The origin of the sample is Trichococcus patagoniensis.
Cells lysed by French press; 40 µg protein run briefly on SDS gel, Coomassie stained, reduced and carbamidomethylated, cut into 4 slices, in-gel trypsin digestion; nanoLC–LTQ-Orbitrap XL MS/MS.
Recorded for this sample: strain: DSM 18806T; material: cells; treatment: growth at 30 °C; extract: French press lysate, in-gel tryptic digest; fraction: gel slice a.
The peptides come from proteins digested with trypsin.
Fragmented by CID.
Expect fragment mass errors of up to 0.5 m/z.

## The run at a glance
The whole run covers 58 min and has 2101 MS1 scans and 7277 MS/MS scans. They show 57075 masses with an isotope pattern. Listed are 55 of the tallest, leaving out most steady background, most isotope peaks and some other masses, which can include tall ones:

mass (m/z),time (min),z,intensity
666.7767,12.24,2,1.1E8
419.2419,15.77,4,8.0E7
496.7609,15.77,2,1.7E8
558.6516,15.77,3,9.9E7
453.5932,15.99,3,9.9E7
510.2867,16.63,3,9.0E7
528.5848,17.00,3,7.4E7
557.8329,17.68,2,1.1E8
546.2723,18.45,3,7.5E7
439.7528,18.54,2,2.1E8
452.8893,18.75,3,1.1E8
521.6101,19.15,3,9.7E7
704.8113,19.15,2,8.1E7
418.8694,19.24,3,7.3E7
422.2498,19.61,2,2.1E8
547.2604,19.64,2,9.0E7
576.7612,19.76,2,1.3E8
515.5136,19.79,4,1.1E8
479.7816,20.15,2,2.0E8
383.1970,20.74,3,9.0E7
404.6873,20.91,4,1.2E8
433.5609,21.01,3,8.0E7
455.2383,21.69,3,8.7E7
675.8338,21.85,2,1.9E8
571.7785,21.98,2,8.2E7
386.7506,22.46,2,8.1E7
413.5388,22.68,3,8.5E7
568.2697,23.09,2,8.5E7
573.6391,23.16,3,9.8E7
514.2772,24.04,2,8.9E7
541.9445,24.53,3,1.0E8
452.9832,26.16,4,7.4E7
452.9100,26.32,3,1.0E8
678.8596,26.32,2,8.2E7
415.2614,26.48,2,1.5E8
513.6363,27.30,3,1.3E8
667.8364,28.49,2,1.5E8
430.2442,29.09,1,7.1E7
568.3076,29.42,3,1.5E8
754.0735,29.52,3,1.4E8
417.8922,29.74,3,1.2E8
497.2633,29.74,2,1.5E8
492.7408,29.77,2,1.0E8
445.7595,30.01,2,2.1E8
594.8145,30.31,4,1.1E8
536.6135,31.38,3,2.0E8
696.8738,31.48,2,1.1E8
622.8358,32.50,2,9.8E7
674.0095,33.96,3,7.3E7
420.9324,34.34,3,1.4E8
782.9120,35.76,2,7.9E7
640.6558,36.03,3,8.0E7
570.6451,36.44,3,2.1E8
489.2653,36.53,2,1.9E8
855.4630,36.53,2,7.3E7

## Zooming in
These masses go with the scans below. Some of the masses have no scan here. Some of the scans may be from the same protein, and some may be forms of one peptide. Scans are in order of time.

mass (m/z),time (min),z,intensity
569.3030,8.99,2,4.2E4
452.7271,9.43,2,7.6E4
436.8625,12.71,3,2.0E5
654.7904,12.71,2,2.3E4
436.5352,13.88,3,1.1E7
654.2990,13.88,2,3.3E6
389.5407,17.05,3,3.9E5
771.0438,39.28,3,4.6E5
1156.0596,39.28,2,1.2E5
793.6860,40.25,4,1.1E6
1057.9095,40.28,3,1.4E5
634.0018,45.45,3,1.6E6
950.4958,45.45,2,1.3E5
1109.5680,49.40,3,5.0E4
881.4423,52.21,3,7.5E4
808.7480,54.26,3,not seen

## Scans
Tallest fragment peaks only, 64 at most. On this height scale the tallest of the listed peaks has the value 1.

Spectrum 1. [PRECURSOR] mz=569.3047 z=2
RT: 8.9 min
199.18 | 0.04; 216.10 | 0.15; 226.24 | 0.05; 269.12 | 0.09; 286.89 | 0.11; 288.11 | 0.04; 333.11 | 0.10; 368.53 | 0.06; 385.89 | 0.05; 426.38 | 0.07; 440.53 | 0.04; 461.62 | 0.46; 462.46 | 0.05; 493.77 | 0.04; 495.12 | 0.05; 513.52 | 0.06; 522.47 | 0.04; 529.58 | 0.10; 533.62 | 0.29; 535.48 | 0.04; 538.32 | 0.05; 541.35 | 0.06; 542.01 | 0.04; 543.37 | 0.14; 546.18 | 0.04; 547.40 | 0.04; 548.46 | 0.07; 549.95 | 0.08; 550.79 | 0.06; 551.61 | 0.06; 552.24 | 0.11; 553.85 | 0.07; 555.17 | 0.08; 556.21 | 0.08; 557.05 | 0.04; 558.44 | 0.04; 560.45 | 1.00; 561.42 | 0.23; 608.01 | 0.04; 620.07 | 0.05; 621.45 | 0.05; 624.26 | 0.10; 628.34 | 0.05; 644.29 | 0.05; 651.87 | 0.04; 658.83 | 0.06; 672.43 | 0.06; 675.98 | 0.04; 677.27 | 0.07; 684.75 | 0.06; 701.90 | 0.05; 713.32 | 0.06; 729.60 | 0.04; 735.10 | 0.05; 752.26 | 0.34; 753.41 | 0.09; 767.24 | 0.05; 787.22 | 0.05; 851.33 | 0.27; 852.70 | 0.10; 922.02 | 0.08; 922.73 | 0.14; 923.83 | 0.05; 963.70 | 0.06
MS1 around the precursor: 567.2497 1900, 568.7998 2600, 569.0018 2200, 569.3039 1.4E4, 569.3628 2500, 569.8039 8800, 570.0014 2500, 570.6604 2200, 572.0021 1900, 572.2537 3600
Explained peaks: {"y_3 +GTR": 333.11, "y_5 +YK": 624.26, "y_6 +Q": 752.26, "y_7 +V": 851.33, "y_8 +A": 922.73, "y_8^2": 461.62, "b_2 +NT": 216.10, "b_3 +A": 286.89, "b_6 +VQY": 677.27, "b_3-18": 269.12, "p-18^2": 560.45, "y_6 isotope": 753.41, "y_8 isotope": 923.83}
Suggested sequence: NTAVQYKGTR [99%]
Source protein: Large ribosomal subunit assembly factor BipA (bipA, A0A2T5IRC9)

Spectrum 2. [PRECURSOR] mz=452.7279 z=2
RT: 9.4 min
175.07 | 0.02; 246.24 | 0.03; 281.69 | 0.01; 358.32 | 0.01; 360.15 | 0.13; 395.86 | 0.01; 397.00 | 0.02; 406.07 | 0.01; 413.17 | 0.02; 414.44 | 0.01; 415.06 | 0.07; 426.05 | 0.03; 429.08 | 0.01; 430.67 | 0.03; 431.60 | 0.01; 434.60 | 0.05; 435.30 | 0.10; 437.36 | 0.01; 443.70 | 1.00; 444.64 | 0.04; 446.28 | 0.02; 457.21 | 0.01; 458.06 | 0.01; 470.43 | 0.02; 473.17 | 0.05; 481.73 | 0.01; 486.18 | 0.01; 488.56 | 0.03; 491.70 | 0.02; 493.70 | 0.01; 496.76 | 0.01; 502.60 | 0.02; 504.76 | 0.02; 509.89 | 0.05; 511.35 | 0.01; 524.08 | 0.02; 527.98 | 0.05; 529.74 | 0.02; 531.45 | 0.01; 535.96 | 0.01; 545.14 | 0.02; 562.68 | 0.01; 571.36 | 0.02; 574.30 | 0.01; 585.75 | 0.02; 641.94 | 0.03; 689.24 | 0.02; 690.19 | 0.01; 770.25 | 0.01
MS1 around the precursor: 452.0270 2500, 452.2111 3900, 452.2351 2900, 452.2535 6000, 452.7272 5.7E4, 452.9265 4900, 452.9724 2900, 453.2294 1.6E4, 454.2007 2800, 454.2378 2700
Explained peaks: {"y_2 +AR": 246.24, "y_3 +N": 360.15, "y_4 +L": 473.17, "b_5": 545.14, "b_4-17": 415.06, "p-18^2": 443.70}
Suggested sequence: QSDTLNAR [99%]
Source protein: Large ribosomal subunit assembly factor BipA (bipA, A0A2T5IRC9)

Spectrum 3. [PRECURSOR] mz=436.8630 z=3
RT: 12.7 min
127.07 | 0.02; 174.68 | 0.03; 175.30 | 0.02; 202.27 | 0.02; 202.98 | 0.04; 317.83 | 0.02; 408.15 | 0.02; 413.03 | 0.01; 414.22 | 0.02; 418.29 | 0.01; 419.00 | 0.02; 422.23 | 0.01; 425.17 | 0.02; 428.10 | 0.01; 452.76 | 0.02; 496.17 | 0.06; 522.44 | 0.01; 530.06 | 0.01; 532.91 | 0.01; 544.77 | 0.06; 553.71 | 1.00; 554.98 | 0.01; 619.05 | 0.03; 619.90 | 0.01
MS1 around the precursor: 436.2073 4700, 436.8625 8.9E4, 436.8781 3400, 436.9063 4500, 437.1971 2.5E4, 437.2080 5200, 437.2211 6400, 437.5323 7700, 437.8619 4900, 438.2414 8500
Explained peaks: {"y_8^2": 496.17, "y_9^2 +D": 553.71, "y_10^2 +M": 619.05, "b_2 +AM": 202.98, "y_9-18^2": 544.77}
Suggested sequence: AMDSN(+0.98)DLEKER [90%]
Source protein: Large ribosomal subunit assembly factor BipA (bipA, A0A2T5IRC9)

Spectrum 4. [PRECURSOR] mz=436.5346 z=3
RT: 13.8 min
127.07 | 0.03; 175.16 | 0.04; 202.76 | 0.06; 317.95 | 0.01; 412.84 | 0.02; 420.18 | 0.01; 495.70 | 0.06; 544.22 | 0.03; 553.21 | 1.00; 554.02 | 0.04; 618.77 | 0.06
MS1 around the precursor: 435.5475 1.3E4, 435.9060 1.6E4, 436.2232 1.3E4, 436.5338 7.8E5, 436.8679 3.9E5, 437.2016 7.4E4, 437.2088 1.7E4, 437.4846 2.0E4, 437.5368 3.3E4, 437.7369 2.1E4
Compared with scan 3, the neutral mass is about 0.99 Da lighter. Recurring here: that scan's b_2, y_8^2, y_9^2 and y_10^2.
Explained peaks: {"y_8^2": 495.70, "y_9^2 +D": 553.21, "y_10^2 +M": 618.77, "b_2 +AM": 202.76, "b_3 +D": 317.95}
Suggested sequence: AMDSNDLEKER [90%]
Source protein: Large ribosomal subunit assembly factor BipA (bipA, A0A2T5IRC9)

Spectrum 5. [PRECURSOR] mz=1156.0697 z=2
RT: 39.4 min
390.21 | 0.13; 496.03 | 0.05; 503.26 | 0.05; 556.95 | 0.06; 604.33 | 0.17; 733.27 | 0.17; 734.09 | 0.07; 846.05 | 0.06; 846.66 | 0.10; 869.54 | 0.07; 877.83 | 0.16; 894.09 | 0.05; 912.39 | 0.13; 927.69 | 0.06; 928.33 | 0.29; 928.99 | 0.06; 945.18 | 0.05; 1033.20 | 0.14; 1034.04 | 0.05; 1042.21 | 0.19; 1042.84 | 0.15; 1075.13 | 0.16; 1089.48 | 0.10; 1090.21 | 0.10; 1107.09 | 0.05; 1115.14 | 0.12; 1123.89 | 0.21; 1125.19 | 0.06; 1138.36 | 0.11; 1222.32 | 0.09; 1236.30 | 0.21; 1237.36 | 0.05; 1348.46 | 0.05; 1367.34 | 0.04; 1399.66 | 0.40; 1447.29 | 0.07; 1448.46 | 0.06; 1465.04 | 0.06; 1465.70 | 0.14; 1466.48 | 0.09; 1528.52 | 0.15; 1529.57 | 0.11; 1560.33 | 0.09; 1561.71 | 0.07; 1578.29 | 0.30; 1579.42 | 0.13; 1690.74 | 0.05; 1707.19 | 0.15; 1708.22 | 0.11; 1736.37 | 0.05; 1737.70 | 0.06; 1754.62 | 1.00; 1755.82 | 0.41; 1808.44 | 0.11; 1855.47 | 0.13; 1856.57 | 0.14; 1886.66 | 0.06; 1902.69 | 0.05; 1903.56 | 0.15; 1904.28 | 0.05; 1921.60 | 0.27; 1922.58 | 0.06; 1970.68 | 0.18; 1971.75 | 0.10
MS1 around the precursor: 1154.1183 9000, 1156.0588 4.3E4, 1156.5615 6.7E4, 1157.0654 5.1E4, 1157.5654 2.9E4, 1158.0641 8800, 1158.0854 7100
Explained peaks: {"y_3 +SQR": 390.21, "y_4 +I": 503.26, "y_5 +T": 604.33, "y_6 +E": 733.27, "y_7 +I": 846.05, "y_8 +V": 945.18, "y_10 +GS": 1089.48, "y_11 +M(+15.99)": 1236.30, "y_12 +Y": 1399.66, "y_13 +E": 1528.52, "y_15 +PE": 1754.62, "y_15^2": 877.83, "y_16 +T": 1855.47, "y_17 +D": 1970.68, "y_18^2 +I": 1042.21, "b_5": 556.95, "b_8 +PEE": 912.39, "b_9 +Y": 1075.13, "b_10 +M(+15.99)": 1222.32, "b_13 +GSV": 1465.70, "b_14 +I": 1578.29, "b_16 +ET": 1808.44, "b_17 +I": 1921.60, "y_15-17": 1737.70, "b_8-18": 894.09, "b_12-18": 1348.46, "b_13-18": 1447.29, "b_14-17": 1561.71, "b_15-17": 1690.74, "b_17-18": 1903.56, "y_8-17 or y_16^2": 928.33, "y_6 isotope": 734.09, "y_11 isotope": 1237.36, "y_13 isotope": 1529.57, "b_14 isotope": 1579.42, "y_15 isotope": 1755.82, "y_16 isotope": 1856.57, "b_17 isotope": 1922.58, "y_17 isotope": 1971.75}
Suggested sequence: VQIDTPEEYM(+15.99)GSVIETISQR [99%]
Source protein: Large ribosomal subunit assembly factor BipA (bipA, A0A2T5IRC9)

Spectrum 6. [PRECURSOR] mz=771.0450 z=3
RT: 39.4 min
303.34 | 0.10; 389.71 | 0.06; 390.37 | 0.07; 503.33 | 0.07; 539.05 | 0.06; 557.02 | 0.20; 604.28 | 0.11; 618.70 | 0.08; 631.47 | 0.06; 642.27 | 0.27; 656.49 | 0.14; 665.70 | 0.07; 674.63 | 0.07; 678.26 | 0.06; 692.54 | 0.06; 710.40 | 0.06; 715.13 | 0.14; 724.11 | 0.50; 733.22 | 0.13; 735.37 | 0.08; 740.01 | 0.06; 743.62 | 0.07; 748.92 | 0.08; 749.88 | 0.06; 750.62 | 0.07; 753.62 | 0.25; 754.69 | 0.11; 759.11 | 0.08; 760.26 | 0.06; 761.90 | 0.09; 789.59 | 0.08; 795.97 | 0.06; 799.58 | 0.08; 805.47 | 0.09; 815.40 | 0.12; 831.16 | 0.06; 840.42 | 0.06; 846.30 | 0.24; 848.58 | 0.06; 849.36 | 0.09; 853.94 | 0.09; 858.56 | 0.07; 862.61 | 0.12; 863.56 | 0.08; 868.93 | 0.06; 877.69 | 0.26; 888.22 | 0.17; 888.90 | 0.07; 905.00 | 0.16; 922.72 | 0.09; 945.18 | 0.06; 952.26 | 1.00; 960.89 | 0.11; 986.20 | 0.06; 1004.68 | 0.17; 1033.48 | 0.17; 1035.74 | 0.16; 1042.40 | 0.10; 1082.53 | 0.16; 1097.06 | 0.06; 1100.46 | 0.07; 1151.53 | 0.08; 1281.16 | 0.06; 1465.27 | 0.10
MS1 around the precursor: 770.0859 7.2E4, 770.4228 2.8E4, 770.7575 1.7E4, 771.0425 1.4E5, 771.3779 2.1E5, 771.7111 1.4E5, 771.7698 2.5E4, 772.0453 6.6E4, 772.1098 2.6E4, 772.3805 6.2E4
The same neutral mass as scan 5, in a different charge state and at about the same time. Recurring here: that scan's b_5, b_13, y_4, y_5, y_6, y_7, y_15^2 and y_18^2.
Explained peaks: {"y_4": 503.33, "y_5 +T": 604.28, "y_6 +E": 733.22, "y_7 +I": 846.30, "y_11^2": 618.70, "y_15^2": 877.69, "y_18^2 +IDT": 1042.40, "b_5": 557.02, "b_13": 1465.27, "b_14^2 +I": 789.59, "b_16^2 +ET": 905.00, "b_18^2 +IS": 1004.68, "y_6-18": 715.13, "y_15-18^2": 868.93, "y_18-18^2": 1033.48, "b_5-18": 539.05, "b_12-18^2": 674.63, "b_13-18^2": 724.11, "b_17-18^2": 952.26}
Suggested sequence: VQIDTPEEYM(+15.99)GSVIETISQR [99%]
Source protein: Large ribosomal subunit assembly factor BipA (bipA, A0A2T5IRC9)

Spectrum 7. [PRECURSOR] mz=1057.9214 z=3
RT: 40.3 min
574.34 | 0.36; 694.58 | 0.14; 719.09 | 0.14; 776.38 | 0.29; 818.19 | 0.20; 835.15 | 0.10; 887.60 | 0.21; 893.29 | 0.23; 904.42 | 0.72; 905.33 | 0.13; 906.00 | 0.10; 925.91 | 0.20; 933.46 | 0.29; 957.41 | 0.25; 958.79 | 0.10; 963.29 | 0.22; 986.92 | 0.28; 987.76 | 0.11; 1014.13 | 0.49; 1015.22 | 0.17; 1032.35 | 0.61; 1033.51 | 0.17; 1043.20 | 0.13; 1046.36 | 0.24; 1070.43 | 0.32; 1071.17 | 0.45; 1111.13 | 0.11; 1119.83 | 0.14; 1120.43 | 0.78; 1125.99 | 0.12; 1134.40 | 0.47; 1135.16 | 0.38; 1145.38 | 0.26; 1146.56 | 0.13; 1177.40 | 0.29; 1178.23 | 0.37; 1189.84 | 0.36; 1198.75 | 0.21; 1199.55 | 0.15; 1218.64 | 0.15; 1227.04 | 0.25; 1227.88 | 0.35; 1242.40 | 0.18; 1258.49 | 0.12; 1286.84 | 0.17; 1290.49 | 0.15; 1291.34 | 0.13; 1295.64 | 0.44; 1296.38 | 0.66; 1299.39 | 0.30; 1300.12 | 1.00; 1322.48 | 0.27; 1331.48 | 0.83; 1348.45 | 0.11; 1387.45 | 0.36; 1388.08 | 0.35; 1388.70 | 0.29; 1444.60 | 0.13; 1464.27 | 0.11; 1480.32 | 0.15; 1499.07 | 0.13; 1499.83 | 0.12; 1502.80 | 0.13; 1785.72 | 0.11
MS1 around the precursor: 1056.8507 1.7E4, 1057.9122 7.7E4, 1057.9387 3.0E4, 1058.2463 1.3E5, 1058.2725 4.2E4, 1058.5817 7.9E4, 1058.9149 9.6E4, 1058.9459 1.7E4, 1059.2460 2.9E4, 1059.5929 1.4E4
Explained peaks: {"y_5": 574.34, "y_7 +SD": 776.38, "y_8 +Q": 904.42, "y_9 +K": 1032.35, "y_10 +L": 1145.38, "y_11 +L": 1258.49, "y_12^2 +E": 694.58, "y_13 +D": 1502.80, "y_17^2": 958.79, "y_20^2 +HGK": 1120.43, "y_21^2 +D": 1177.40, "y_22^2 +V": 1227.04, "y_23^2 +H": 1295.64, "y_24^2 +A": 1331.48, "y_25^2 +I": 1388.08, "y_26^2 +I": 1444.60, "y_26^3": 963.29, "y_27^3 +A": 986.92, "b_9": 933.46, "b_17^2": 893.29, "b_19^2 +EL": 1014.13, "b_21^2 +LK": 1134.40, "b_22^2 +Q": 1198.75, "b_23^2 +S": 1242.40, "b_24^2 +D": 1300.12, "b_27^2 +TLN": 1464.27, "b_28^2 +A": 1499.07, "y_20-18^2": 1111.13, "y_23-18^2": 1286.84, "b_22-18^2": 1189.84, "b_18^2 or y_26-18^3": 957.41, "b_10 or b_20^2": 1070.43, "y_8 isotope": 905.33, "y_9 isotope": 1033.51, "y_10 isotope": 1146.56}
Suggested sequence: NVAIIAHVDHGKTTLVDELLKQSDTLNAR [99%]
Source protein: Large ribosomal subunit assembly factor BipA (bipA, A0A2T5IRC9)

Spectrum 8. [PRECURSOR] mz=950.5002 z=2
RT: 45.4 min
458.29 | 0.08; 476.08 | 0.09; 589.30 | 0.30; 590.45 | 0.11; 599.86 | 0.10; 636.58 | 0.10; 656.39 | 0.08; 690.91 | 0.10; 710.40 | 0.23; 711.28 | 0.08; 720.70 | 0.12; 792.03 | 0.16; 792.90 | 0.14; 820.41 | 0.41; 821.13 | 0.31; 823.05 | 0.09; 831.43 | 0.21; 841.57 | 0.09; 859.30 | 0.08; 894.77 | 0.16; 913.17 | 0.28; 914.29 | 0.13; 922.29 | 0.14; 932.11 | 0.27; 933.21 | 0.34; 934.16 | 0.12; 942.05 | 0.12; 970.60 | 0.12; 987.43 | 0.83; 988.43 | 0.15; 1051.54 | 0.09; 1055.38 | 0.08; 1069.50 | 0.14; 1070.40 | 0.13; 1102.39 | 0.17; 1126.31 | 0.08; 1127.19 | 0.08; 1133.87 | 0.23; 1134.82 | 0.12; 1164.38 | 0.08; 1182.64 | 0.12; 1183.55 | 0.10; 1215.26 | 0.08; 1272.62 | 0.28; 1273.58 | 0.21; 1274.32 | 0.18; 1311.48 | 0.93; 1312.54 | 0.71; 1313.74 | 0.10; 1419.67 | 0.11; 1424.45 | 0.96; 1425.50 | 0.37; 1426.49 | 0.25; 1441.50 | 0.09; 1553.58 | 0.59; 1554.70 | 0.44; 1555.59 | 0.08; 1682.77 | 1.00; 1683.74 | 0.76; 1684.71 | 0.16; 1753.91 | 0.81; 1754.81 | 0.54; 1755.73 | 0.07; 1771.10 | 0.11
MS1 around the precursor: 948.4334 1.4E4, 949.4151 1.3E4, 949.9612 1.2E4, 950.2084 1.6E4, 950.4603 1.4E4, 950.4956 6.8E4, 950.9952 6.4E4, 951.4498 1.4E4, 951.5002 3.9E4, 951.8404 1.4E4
Explained peaks: {"y_4": 476.08, "y_5 +I": 589.30, "y_7 +IE": 831.43, "y_8 +R": 987.43, "y_9 +D": 1102.39, "y_11 +GL": 1272.62, "y_12 +F": 1419.67, "y_12^2": 710.40, "y_13^2 +Y": 792.03, "y_14^2 +G": 820.41, "b_8": 913.17, "b_9 +R": 1069.50, "b_10 +I": 1182.64, "b_11 +E": 1311.48, "b_11^2": 656.39, "b_12 +I": 1424.45, "b_13 +E": 1553.58, "b_14 +E": 1682.77, "b_15 +A": 1753.91, "b_9-18": 1051.54, "b_10-18": 1164.38, "y_5 isotope": 590.45, "b_8 isotope": 914.29, "y_8 isotope": 988.43, "b_10 isotope": 1183.55, "y_11 isotope": 1273.58, "b_11 isotope": 1312.54, "b_12 isotope": 1425.50, "b_13 isotope": 1554.70, "b_14 isotope": 1683.74, "b_15 isotope": 1754.81}
Suggested sequence: LFGYFGLDRIEIEEAK [99%]
Source protein: Large ribosomal subunit assembly factor BipA (bipA, A0A2T5IRC9)

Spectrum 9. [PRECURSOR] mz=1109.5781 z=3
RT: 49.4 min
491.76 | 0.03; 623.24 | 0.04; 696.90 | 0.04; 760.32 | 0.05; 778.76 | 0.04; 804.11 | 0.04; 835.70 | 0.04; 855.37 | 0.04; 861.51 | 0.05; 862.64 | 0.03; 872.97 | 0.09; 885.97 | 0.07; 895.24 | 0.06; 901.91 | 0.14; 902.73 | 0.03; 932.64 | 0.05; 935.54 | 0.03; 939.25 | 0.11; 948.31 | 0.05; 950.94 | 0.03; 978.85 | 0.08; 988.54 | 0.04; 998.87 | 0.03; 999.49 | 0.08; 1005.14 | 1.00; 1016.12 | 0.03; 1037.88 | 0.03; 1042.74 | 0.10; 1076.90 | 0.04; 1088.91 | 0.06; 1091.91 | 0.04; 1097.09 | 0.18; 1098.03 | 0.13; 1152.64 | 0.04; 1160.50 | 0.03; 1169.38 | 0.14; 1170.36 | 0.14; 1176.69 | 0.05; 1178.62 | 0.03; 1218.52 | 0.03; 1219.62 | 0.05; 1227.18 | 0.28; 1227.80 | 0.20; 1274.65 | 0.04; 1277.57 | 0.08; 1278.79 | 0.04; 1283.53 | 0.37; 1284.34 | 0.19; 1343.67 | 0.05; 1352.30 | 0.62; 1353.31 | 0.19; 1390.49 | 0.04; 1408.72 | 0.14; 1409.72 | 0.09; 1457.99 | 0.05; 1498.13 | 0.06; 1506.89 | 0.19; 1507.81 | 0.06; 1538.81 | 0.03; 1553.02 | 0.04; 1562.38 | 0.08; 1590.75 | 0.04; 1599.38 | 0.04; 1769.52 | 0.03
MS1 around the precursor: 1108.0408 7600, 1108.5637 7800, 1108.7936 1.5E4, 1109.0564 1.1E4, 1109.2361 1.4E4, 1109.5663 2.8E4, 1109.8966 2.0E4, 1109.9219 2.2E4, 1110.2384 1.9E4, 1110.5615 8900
Explained peaks: {"y_8": 861.51, "y_9 +S": 948.31, "y_11 +NN": 1176.69, "y_12 +T": 1277.57, "y_21^2": 1169.38, "y_22^2 +D": 1227.18, "y_23^2 +I": 1283.53, "y_24^2 +H": 1352.30, "y_24^3": 901.91, "y_25^2 +L": 1408.72, "y_27^2 +PV": 1506.89, "y_27^3": 1005.14, "y_28^3 +L": 1042.74, "b_6": 623.24, "b_7 +H": 760.32, "b_9 +ID": 988.54, "b_16^2": 895.24, "b_14-18": 1538.81, "y_8 isotope": 862.64}
Suggested sequence: EALPVLHIDEPTLQMTFLTNNSPFAGREGK isolated at M+1 [90%]
Source protein: Large ribosomal subunit assembly factor BipA (bipA, A0A2T5IRC9)

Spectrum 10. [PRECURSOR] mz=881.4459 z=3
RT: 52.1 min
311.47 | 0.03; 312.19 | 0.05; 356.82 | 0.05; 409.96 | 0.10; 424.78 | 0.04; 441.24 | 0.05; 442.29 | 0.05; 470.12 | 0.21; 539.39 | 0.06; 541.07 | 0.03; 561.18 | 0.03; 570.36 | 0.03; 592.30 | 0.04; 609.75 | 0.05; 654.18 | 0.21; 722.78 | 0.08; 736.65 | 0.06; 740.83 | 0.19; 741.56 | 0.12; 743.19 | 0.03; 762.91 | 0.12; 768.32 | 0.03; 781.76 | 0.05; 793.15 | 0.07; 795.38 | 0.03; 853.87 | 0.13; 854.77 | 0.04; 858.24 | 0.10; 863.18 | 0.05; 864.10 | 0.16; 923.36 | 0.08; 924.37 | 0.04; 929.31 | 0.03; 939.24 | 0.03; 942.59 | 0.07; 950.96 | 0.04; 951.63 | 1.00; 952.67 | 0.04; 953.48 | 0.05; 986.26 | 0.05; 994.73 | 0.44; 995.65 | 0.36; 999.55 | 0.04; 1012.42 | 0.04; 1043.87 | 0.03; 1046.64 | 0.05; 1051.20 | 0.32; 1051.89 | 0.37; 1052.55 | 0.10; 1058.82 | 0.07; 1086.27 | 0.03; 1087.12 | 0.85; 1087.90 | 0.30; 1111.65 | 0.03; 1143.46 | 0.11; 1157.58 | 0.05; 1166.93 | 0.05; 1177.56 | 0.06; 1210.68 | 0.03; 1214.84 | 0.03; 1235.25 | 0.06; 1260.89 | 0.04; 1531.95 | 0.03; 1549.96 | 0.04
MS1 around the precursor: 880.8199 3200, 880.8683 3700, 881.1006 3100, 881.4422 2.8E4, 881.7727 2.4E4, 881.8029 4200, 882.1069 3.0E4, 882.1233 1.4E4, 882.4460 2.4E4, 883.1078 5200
Explained peaks: {"y_2 +HR": 312.19, "y_14^2": 793.15, "y_16^2 +ME": 923.36, "y_17^2 +G": 951.63, "y_18^2 +S": 994.73, "y_19^2 +I": 1051.89, "y_20^2 +A": 1087.12, "y_21^2 +I": 1143.46, "y_21^3": 762.91, "y_24^3 +GDL": 858.24, "b_5": 470.12, "b_7 +AI": 654.18, "b_8 +S": 741.56, "b_10 +GM": 929.31, "b_16^2": 795.38, "a_5": 442.29}
Suggested sequence: AGDLIAISGMEDIFVGETVTPVDHR [90%]
Source protein: Large ribosomal subunit assembly factor BipA (bipA, A0A2T5IRC9)

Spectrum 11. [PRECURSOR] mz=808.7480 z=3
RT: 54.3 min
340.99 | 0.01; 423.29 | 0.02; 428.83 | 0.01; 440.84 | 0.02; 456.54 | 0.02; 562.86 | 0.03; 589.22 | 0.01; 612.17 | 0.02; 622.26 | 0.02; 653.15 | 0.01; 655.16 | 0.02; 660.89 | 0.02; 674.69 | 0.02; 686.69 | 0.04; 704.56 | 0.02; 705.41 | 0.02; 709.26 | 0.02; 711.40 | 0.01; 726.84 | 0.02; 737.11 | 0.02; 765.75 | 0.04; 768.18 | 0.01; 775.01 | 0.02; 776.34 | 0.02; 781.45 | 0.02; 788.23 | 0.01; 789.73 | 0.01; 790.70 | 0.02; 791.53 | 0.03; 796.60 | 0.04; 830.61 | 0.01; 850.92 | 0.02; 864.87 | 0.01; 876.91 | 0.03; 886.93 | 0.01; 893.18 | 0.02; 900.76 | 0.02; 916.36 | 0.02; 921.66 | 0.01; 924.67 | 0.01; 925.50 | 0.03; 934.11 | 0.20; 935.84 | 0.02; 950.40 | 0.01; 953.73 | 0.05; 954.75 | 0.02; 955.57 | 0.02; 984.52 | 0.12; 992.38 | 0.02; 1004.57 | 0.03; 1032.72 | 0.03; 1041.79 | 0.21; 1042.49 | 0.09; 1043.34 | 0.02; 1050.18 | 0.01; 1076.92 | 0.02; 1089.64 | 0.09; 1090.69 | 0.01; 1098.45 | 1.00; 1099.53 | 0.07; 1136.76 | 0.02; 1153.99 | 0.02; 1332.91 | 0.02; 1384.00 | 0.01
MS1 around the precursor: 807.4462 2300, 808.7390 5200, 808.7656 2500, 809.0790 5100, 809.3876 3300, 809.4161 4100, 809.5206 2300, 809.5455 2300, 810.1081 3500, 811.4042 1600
Explained peaks: {"y_16^2": 934.11, "y_17^2 +T": 984.52, "y_18^2 +D": 1041.79, "y_19^2 +I": 1098.45, "b_17^2": 953.73, "y_19-18^2": 1089.64}
Suggested sequence: VQIDTPEEYMGSVIETISQRK isolated at M+1 [90%]
Source protein: Large ribosomal subunit assembly factor BipA (bipA, A0A2T5IRC9)

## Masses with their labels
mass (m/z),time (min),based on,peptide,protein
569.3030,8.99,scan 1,NTAVQYKGTR,bipA
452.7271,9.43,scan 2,QSDTLNAR,bipA
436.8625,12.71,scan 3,AMDSN(+0.98)DLEKER,bipA
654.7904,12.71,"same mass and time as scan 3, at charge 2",AMDSN(+0.98)DLEKER,bipA
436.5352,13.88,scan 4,AMDSNDLEKER,bipA
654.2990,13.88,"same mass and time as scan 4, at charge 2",AMDSNDLEKER,bipA
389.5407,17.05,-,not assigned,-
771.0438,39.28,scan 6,VQIDTPEEYM(+15.99)GSVIETISQR,bipA
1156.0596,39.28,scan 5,VQIDTPEEYM(+15.99)GSVIETISQR,bipA
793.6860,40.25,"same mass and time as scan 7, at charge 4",NVAIIAHVDHGKTTLVDELLKQSDTLNAR,bipA
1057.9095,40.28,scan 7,NVAIIAHVDHGKTTLVDELLKQSDTLNAR,bipA
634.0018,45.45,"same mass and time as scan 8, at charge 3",LFGYFGLDRIEIEEAK,bipA
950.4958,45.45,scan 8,LFGYFGLDRIEIEEAK,bipA
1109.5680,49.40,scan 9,EALPVLHIDEPTLQMTFLTNNSPFAGREGK isolated at M+1,bipA
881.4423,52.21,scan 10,AGDLIAISGMEDIFVGETVTPVDHR,bipA
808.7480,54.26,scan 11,VQIDTPEEYMGSVIETISQRK isolated at M+1,bipA

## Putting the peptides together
- Scans 1, 2, 3, 4, 5, 6, 7, 8, 9, 10 and 11: 9 peptides of Large ribosomal subunit assembly factor BipA (bipA, A0A2T5IRC9). These scans cover residues 9-37, 44-54, 62-71, 258-328 and 407-427 of its 612 residues.